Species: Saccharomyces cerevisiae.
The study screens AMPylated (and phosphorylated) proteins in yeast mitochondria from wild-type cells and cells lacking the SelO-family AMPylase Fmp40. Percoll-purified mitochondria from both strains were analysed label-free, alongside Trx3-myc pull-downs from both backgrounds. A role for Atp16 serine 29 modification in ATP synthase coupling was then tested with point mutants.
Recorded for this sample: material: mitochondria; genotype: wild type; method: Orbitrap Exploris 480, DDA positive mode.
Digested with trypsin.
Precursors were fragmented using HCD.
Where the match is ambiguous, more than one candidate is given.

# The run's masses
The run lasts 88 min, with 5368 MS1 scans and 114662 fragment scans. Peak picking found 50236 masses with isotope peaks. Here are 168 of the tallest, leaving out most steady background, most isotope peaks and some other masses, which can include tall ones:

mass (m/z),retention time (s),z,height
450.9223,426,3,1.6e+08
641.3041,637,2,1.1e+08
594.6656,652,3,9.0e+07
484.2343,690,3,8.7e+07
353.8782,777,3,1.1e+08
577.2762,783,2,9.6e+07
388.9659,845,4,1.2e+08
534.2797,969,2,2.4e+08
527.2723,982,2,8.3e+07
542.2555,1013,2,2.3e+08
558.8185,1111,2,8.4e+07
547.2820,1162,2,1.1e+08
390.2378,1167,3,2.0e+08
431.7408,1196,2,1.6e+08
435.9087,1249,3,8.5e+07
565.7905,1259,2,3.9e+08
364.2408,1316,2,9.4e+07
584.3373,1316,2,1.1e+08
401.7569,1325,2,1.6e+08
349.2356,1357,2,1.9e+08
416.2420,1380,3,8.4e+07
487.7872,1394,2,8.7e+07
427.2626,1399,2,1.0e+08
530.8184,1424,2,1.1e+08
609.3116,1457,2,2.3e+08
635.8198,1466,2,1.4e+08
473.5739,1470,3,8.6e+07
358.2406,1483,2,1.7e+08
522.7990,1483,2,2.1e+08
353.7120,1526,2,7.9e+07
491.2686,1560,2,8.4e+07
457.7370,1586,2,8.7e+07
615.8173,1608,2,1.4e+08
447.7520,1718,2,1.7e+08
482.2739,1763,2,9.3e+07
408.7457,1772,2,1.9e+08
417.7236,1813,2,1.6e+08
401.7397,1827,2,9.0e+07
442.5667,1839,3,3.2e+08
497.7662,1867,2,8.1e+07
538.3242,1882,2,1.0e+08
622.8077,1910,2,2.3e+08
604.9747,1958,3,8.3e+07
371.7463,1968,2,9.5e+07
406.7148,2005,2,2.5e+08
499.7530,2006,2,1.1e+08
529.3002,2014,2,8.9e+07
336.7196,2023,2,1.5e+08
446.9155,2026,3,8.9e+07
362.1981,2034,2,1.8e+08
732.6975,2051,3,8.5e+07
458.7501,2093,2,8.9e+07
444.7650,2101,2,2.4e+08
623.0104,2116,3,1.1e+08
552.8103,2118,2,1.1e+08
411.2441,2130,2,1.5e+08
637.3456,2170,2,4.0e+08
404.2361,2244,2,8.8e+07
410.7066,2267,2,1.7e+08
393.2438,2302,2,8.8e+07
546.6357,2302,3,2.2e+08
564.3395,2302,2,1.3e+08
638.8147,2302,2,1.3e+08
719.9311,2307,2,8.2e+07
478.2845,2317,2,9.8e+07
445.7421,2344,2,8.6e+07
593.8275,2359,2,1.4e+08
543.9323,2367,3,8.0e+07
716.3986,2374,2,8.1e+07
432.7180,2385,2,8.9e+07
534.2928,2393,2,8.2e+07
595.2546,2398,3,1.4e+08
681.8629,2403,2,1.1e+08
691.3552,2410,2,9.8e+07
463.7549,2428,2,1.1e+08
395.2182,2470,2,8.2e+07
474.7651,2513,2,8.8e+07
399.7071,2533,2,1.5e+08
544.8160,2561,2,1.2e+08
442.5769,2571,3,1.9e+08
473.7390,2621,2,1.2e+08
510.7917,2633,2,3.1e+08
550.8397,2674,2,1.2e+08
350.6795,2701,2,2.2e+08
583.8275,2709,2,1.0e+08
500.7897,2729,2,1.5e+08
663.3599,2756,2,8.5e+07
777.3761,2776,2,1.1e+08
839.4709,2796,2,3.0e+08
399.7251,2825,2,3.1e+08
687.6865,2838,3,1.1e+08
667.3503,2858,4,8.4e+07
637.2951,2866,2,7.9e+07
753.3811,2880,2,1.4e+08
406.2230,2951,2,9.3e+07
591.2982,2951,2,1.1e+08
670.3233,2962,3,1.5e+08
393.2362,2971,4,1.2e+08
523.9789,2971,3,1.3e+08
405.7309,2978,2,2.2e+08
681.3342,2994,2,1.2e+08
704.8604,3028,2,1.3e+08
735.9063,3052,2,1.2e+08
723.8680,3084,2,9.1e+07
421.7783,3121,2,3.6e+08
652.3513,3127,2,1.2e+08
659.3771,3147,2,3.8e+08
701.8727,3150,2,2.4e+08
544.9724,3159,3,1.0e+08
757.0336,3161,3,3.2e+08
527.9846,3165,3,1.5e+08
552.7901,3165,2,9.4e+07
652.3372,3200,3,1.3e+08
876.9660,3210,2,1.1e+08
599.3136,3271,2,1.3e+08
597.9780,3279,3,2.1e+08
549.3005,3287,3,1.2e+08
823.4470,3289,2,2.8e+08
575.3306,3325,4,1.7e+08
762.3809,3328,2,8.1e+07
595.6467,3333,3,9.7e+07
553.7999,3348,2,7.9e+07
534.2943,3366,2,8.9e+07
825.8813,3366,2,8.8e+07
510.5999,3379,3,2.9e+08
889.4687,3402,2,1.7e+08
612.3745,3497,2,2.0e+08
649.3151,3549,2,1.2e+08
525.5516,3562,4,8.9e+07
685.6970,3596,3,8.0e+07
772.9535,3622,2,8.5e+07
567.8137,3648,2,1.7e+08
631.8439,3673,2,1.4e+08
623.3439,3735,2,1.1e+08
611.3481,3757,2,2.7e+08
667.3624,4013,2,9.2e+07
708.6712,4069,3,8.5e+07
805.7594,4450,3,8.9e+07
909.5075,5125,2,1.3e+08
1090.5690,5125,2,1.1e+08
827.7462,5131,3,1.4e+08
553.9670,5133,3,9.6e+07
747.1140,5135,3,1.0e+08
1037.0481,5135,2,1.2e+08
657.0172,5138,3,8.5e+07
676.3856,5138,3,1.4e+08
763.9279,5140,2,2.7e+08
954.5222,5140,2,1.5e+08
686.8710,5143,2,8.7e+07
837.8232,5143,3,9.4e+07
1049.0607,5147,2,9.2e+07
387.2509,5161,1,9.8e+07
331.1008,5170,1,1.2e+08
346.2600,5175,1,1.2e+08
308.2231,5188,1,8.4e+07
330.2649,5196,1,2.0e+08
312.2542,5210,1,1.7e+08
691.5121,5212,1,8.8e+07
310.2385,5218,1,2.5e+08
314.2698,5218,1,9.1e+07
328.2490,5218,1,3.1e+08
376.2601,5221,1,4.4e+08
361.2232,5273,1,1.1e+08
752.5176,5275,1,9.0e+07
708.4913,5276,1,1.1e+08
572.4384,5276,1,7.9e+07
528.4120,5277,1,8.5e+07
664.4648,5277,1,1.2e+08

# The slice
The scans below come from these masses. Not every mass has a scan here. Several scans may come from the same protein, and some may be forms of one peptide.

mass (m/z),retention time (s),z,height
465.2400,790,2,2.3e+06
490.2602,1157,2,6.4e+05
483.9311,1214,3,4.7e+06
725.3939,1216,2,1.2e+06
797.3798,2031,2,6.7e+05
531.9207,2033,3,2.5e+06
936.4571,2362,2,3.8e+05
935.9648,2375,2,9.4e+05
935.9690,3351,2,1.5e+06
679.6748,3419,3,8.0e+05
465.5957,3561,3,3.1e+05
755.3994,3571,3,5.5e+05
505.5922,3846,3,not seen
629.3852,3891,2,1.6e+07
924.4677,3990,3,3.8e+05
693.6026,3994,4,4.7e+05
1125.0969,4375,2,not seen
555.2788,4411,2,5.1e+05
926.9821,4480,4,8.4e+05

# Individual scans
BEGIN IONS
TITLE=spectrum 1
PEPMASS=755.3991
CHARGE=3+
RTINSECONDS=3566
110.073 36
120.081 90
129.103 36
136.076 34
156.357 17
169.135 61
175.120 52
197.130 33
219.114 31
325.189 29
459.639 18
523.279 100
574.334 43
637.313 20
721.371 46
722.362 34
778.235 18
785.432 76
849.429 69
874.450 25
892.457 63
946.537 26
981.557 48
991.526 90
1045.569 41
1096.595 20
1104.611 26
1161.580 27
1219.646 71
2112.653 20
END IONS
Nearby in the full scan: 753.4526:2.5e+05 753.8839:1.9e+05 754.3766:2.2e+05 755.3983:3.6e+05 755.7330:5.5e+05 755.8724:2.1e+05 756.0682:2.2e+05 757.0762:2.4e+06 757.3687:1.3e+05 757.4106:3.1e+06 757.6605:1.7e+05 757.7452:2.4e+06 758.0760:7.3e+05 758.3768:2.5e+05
Ranked matches: {"N[Deamidated]GTPLHTLGVIDPVQM[Oxidation]SQLAR": "85%", "anything else": "15%"}
Protein: Mitochondrial 2-methylisocitrate lyase ICL2 (ICL2, Q12031)
What each peak is:
110.073	imm H
169.135	PV-CO internal
175.120	y1
197.130	PV internal
325.189	PVQ internal
523.279	y9++
574.334	y5
721.371	y6
785.432	y7-CH4SO
849.429	y7
874.450	b9-H2O
892.457	b9
981.557	y9-CH4SO
991.526	b10
1104.611	b11
1219.646	b12

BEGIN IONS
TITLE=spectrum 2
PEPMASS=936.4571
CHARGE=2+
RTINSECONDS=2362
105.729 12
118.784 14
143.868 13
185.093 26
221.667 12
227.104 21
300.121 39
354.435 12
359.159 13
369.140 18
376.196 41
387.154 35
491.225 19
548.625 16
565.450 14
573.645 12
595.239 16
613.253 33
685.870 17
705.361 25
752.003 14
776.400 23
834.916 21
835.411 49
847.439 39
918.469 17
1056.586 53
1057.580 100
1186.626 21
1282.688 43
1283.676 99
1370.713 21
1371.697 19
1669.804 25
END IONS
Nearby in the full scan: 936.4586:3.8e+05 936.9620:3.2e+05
Ranked matches: {"TTPSDSPEPLAATLN[Deamidated]SNR": "98%"}
Protein: Pentamidine resistance factor, mitochondrial (PNT1, P38969)
What each peak is:
185.093	b2-H2O
227.104	PE internal
300.121	PSD internal
376.196	y3
387.154	PSDS internal
491.225	y4
613.253	PSDSPE internal
685.870	y13++
705.361	y6
776.400	y7
835.411	y16++
847.439	y8
1057.580	y10
1186.626	y11
1283.676	y12
1370.713	y13
1669.804	y16

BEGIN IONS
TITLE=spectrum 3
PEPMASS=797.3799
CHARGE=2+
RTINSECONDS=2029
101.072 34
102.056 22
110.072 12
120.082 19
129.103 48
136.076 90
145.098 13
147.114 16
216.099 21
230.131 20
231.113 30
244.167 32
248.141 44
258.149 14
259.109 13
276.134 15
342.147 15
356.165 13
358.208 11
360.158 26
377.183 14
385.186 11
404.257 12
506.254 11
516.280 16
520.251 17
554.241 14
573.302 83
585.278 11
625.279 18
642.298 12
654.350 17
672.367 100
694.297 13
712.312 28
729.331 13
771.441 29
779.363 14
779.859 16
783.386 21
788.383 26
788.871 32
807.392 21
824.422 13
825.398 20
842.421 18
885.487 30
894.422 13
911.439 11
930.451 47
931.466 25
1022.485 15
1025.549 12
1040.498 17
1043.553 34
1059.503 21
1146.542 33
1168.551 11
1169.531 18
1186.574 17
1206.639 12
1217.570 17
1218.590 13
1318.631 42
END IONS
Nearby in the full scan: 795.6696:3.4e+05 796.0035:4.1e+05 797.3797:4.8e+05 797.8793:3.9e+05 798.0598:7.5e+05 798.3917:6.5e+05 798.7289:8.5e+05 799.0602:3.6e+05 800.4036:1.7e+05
Ranked matches: {"QFTASEFESYKEK": "99%"}
Protein: Mitochondrial 2-methylisocitrate lyase ICL2 (ICL2, Q12031)
What each peak is:
101.072	a1
102.056	imm E
120.082	imm F
129.103	y1-H2O
136.076	imm Y
147.114	y1
248.141	a2
258.149	y2-H2O
259.109	b2-NH3
276.134	b2
360.158	b3-NH3
377.183	b3
404.257	y3
654.350	y5
783.386	y6
788.383	prec-H2O++
788.871	prec-NH3++
930.451	y7
1059.503	y8
1146.542	y9
1217.570	y10
1318.631	y11
Likely co-fragmented peptide: QGTFHASISQEYGTNVVGGTNPK, charge 3, m/z 798.06; its peaks: y2 244.167, y3 358.208, y5 516.280, y6 573.302, b6 642.298, y7 672.367, b7 729.331, y8 771.441, b8 842.421, y9 885.487, y11 1043.553

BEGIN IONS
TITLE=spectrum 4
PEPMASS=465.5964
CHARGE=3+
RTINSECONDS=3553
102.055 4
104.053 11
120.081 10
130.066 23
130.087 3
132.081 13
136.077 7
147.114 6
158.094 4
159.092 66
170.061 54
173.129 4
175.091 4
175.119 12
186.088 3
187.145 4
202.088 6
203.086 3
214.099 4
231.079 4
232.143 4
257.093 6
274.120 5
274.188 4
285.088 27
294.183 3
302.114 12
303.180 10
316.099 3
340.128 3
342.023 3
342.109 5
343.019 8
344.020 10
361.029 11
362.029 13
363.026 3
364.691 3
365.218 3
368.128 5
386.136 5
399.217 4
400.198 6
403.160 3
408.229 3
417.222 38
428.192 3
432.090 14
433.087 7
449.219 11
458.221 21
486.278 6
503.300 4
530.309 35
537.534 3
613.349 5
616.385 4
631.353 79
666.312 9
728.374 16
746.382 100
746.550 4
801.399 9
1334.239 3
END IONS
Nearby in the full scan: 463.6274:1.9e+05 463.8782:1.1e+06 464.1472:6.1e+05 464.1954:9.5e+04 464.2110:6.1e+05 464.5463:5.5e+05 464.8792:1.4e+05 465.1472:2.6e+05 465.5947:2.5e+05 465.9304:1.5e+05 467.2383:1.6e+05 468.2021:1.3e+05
Ranked matches: {"KLFNLLEENFK": "90%"}
Protein: Mitochondrial 2-methylisocitrate lyase ICL2 (ICL2, Q12031)
What each peak is:
102.055	imm E
120.081	imm F
130.087	y1-NH3
147.114	y1
294.183	y2
408.229	y3
486.278	b4-NH3
503.300	b4
616.385	b5
666.312	y5

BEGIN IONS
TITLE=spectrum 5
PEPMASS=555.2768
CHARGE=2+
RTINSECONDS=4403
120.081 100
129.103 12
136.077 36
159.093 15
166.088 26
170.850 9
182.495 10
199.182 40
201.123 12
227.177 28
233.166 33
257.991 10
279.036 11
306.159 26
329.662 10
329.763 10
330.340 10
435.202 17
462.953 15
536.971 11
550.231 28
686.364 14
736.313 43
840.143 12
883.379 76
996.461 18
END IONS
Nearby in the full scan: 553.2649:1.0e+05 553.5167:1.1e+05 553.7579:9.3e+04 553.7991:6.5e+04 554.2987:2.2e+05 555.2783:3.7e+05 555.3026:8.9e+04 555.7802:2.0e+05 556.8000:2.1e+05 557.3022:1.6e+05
Ranked matches: {"LLFWDEMR": "99%"}
Protein: MIOREX complex component 7 (MRX7, P53869)
What each peak is:
120.081	imm F
159.093	imm W
199.182	a2
227.177	b2
306.159	y2
435.202	y3
550.231	y4
736.313	y5
883.379	y6
996.461	y7

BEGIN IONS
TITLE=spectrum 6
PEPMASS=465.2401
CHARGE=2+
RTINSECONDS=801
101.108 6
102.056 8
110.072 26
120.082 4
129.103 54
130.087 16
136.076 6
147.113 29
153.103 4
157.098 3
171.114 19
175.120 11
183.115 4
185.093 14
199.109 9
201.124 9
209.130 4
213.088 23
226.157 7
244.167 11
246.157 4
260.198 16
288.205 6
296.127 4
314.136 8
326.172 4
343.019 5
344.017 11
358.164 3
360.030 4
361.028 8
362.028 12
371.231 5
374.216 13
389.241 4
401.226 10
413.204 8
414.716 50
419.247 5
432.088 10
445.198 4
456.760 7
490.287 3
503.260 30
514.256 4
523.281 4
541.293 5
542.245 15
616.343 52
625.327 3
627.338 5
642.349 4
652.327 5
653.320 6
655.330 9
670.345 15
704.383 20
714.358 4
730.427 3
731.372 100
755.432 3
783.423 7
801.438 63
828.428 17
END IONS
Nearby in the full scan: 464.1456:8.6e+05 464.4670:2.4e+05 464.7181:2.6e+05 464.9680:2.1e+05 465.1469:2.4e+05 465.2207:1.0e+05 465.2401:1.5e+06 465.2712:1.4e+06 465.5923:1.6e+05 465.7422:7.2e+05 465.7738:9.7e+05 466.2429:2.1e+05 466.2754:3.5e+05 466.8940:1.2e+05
Ranked matches: {"TPDLEQAR": "99%"}
Protein: Mitochondrial 2-methylisocitrate lyase ICL2 (ICL2, Q12031)
What each peak is:
102.056	imm E
171.114	a2
175.120	y1
199.109	b2
246.157	y2
296.127	b3-H2O
314.136	b3
326.172	PDL internal
358.164	DLE internal
374.216	y3
414.716	y7++
503.260	y4
616.343	y5
731.372	y6
828.428	y7
Likely co-fragmented peptide: KPSLDEIK, charge 2, m/z 465.27; its peaks: y1 147.113, b2 226.157, y2 260.198, y3 389.241, b6 670.345, y6 704.383, b7 783.423, y7 801.438

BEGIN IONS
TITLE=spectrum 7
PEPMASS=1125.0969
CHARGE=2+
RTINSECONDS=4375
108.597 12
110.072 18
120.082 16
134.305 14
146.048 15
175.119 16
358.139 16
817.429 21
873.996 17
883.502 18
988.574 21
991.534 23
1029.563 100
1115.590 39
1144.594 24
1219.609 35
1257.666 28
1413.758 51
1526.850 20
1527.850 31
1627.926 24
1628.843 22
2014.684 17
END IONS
Ranked matches: {"N[Deamidated]GTPLHTLGVIDPVQMSQLAR at M+1": "90%"}
Protein: Mitochondrial 2-methylisocitrate lyase ICL2 (ICL2, Q12031)
What each peak is:
110.072	imm H
175.119	y1
817.429	b8-H2O
991.534	b10
1029.563	y9
1115.590	prec-H2O++
1144.594	y10
1219.609	b12
1257.666	y11
1413.758	y13
1526.850	y14
1527.850	y14 13C
1627.926	y15

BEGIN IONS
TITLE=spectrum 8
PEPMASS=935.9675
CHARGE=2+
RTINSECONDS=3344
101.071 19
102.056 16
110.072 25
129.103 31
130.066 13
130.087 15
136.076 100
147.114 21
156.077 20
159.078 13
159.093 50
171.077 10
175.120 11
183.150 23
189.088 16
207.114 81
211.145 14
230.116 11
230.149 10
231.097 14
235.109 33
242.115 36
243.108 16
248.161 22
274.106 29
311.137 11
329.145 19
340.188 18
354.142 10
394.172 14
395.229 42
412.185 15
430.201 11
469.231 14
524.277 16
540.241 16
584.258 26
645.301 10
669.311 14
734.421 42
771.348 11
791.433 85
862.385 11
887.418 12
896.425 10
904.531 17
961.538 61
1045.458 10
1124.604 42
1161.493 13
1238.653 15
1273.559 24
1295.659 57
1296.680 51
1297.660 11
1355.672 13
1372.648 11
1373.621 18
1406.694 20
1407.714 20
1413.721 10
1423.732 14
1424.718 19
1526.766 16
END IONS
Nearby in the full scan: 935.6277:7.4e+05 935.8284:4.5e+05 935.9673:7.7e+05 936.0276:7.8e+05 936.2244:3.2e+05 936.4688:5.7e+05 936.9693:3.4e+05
Ranked matches: {"GTTSTQGNYGLGPLEFTK": "99%"}
Protein: Pentamidine resistance factor, mitochondrial (PNT1, P38969)
What each peak is:
101.071	imm Q
102.056	imm E
129.103	y1-H2O
130.087	y1-NH3
136.076	imm Y
147.114	y1
159.078	b2
171.077	TS-H2O internal
183.150	PL-CO internal
189.088	TS internal
211.145	PL internal
230.116	TQ internal
230.149	y2-H2O
242.115	b3-H2O
248.161	y2
329.145	b4-H2O
340.188	PLE internal
395.229	y3
430.201	b5-H2O
524.277	y4
734.421	y6
791.433	y7
904.531	y8
961.538	y9
1124.604	y10
1238.653	y11
1295.659	y12
1406.694	y13-NH3
1423.732	y13

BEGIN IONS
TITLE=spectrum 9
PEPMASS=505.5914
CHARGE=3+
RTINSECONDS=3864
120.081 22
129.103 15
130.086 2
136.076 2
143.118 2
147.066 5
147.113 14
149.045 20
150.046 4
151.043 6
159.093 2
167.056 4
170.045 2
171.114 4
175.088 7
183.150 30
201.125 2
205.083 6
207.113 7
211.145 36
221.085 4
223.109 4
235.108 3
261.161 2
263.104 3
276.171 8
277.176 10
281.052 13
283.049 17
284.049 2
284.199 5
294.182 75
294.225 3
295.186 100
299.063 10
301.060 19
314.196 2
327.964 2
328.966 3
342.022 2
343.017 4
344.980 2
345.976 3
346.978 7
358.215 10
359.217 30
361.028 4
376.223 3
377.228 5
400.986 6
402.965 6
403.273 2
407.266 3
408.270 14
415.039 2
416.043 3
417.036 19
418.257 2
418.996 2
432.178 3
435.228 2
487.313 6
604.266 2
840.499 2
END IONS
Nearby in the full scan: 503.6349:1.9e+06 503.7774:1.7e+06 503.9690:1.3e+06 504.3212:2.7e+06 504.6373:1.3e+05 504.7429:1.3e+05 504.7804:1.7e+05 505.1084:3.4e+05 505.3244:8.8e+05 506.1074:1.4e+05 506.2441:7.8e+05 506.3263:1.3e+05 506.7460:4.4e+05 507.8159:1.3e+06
Ranked matches: none found

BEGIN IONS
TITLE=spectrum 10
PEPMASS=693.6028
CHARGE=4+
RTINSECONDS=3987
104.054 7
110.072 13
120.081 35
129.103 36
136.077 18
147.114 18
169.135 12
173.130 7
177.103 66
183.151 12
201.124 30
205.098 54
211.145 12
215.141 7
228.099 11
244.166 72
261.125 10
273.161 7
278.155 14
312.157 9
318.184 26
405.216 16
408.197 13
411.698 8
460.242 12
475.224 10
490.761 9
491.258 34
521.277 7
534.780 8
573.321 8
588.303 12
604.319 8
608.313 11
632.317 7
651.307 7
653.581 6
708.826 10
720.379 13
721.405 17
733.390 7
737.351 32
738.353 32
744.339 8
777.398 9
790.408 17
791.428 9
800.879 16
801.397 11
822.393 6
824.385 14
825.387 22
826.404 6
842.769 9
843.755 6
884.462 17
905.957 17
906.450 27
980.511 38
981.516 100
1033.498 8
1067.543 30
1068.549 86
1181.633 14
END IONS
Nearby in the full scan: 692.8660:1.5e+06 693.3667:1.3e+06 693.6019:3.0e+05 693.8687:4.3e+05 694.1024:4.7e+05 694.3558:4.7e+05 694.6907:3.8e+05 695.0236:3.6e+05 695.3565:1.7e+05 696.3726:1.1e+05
Ranked matches: {"GSTPVDYLKPIIADADMGHGGPTTVMK": "90%"}
Protein: Mitochondrial 2-methylisocitrate lyase ICL2 (ICL2, Q12031)
What each peak is:
104.054	imm M
110.072	imm H
129.103	y1-H2O
136.077	imm Y
147.114	y1
228.099	b3-H2O
261.125	y2-NH3
278.155	y2
521.277	b10-NH3++
651.307	y13++
708.826	y14++
733.390	y7
744.339	y15++
777.398	y22+++
790.408	y8
800.879	y16++
842.769	y24+++
905.957	y18++
906.450	y18++ 13C

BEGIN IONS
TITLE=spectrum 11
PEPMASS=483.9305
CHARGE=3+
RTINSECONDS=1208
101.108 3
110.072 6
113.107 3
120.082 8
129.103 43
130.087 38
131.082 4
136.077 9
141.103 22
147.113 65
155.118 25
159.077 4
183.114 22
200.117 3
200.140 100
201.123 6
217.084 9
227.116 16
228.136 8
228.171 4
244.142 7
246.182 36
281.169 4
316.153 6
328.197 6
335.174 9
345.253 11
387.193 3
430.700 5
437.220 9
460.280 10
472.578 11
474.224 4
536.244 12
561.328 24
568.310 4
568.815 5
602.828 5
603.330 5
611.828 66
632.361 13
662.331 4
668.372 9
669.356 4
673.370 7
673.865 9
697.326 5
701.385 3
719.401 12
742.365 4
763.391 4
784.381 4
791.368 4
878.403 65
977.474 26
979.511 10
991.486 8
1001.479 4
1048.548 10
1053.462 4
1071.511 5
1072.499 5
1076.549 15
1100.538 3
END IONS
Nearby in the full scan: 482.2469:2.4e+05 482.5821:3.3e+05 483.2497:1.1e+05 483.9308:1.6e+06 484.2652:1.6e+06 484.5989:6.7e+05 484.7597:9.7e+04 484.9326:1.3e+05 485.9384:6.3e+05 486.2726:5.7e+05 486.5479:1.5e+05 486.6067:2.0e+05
Ranked matches: {"NISRPYSATDVVK": "99%"}
Protein: Mitochondrial 2-methylisocitrate lyase ICL2 (ICL2, Q12031)
What each peak is:
101.108	imm K
129.103	y1-H2O
130.087	y1-NH3
131.082	SA-CO internal
136.077	imm Y
147.113	y1
159.077	SA internal
183.114	IS-H2O internal
200.140	a2
201.123	IS internal
217.084	TD internal
228.136	b2
228.171	y2-H2O
244.142	SR internal
246.182	y2
281.169	y5++
316.153	TDV internal
345.253	y3
387.193	ATDV internal
460.280	y4
561.328	y5
568.310	y10++
568.815	y10++ 13C
602.828	y11-H2O++
603.330	y11-H2O++ 13C
611.828	y11++
632.361	y6
668.372	y12++
701.385	y7-H2O
719.401	y7
979.511	y9

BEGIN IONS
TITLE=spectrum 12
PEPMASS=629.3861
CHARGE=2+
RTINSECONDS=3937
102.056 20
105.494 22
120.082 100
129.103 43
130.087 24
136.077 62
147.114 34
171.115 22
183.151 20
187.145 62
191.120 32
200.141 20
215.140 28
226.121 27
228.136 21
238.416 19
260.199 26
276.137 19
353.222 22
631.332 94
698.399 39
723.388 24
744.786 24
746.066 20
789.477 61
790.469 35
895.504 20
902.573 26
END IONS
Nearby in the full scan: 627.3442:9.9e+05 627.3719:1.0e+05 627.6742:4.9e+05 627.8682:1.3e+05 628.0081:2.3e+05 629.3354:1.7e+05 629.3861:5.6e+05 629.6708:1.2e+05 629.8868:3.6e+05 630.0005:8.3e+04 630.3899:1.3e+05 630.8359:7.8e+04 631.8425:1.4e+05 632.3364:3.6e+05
Ranked matches: no reliable match

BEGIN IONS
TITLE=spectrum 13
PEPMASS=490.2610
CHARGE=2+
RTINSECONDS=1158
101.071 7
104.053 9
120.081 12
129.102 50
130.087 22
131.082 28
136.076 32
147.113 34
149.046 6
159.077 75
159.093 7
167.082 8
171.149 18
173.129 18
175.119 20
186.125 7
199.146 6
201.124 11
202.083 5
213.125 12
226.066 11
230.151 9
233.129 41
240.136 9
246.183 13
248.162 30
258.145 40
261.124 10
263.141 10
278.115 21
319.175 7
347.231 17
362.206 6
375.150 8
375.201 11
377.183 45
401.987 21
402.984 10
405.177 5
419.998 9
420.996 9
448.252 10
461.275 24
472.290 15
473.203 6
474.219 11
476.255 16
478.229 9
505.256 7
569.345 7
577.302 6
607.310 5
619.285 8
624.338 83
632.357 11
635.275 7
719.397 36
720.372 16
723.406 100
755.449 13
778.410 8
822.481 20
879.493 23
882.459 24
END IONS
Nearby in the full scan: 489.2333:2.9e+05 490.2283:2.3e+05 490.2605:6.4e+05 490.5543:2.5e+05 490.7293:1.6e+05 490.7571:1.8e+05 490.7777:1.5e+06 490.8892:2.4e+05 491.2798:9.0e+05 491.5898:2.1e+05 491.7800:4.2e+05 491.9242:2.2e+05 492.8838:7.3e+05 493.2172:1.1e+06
Compared with scan 11, this peptide measures about 470.26 Da lighter. Shared peaks include scan 11's y1, y2, y6 and y7.
Ranked matches: {"PYSATDVVK": "99%"}
Protein: Mitochondrial 2-methylisocitrate lyase ICL2 (ICL2, Q12031)
What each peak is:
129.102	y1-H2O
130.087	y1-NH3
136.076	imm Y
147.113	y1
233.129	a2
246.183	y2
261.124	b2
632.357	y6
635.275	b6
719.397	y7
882.459	y8

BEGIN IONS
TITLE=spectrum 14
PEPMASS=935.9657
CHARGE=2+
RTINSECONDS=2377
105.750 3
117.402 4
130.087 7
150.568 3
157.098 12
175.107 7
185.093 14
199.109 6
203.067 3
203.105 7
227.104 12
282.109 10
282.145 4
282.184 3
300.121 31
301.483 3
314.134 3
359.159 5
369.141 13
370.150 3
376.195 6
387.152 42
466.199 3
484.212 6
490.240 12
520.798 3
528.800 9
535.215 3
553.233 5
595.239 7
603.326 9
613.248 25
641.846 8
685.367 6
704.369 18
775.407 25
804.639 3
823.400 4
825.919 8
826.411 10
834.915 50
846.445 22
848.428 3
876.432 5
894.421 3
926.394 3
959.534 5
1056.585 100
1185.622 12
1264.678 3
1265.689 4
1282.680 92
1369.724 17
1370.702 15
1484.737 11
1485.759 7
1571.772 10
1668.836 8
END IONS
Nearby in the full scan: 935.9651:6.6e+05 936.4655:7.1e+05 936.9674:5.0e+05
Against scan 2, the neutral mass is about 0.98 Da lighter. Shared peaks include that scan's y3. Shifted by that mass: that scan's y4 to 490.240, y6 to 704.369, y7 to 775.407, y8 to 846.445, y10 to 1056.585.
Ranked matches: {"TTPSDSPEPLAATLNSNR": "99%"}
Protein: Pentamidine resistance factor, mitochondrial (PNT1, P38969)
What each peak is:
175.107	a2
185.093	b2-H2O
199.109	TP internal
203.067	SD internal
203.105	b2
227.104	PE internal
282.109	PSD-H2O internal
282.145	b3-H2O
282.184	PLA internal
300.121	PSD internal
314.134	SPE internal
376.195	y3
387.152	PSDS internal
484.212	b5-H2O
490.240	y4
528.800	y10++
603.326	y5
613.248	PSDSPE internal
641.846	y12++
685.367	y13++
704.369	y6
775.407	y7
825.919	y16-H2O++
826.411	y16-NH3++
834.915	y16++
846.445	y8
876.432	y17-H2O++
959.534	y9
1056.585	y10
1185.622	y11
1264.678	y12-H2O
1265.689	y12-H2O 13C
1282.680	y12
1369.724	y13
1484.737	y14
1571.772	y15
1668.836	y16

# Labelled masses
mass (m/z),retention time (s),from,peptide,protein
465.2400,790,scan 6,TPDLEQAR,ICL2
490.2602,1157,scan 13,PYSATDVVK,ICL2
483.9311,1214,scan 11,NISRPYSATDVVK,ICL2
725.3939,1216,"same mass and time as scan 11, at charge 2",NISRPYSATDVVK,ICL2
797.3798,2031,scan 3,QFTASEFESYKEK,ICL2
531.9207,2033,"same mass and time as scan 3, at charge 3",QFTASEFESYKEK,ICL2
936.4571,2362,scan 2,TTPSDSPEPLAATLN[Deamidated]SNR,PNT1
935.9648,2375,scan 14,TTPSDSPEPLAATLNSNR,PNT1
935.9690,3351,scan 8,GTTSTQGNYGLGPLEFTK,PNT1
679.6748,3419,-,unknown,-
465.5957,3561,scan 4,KLFNLLEENFK,ICL2
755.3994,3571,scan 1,N[Deamidated]GTPLHTLGVIDPVQM[Oxidation]SQLAR,ICL2
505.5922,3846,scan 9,unknown,-
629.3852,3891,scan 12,unknown,-
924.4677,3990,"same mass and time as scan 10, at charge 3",GSTPVDYLKPIIADADMGHGGPTTVMK,ICL2
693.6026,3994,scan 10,GSTPVDYLKPIIADADMGHGGPTTVMK,ICL2
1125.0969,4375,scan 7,N[Deamidated]GTPLHTLGVIDPVQMSQLAR at M+1,ICL2
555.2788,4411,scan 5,LLFWDEMR,MRX7
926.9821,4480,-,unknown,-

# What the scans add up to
- Scans 1, 3, 4, 6, 7, 10, 11 and 13: 7 peptides of Mitochondrial 2-methylisocitrate lyase ICL2 (ICL2, Q12031). These scans cover residues 61-73, 93-124, 187-213, 347-359 and 434-441 of its 575 residues.
- Scans 2, 8 and 14: 2 peptides of Pentamidine resistance factor, mitochondrial (PNT1, P38969). These scans cover residues 57-74 and 243-260 of its 423 residues.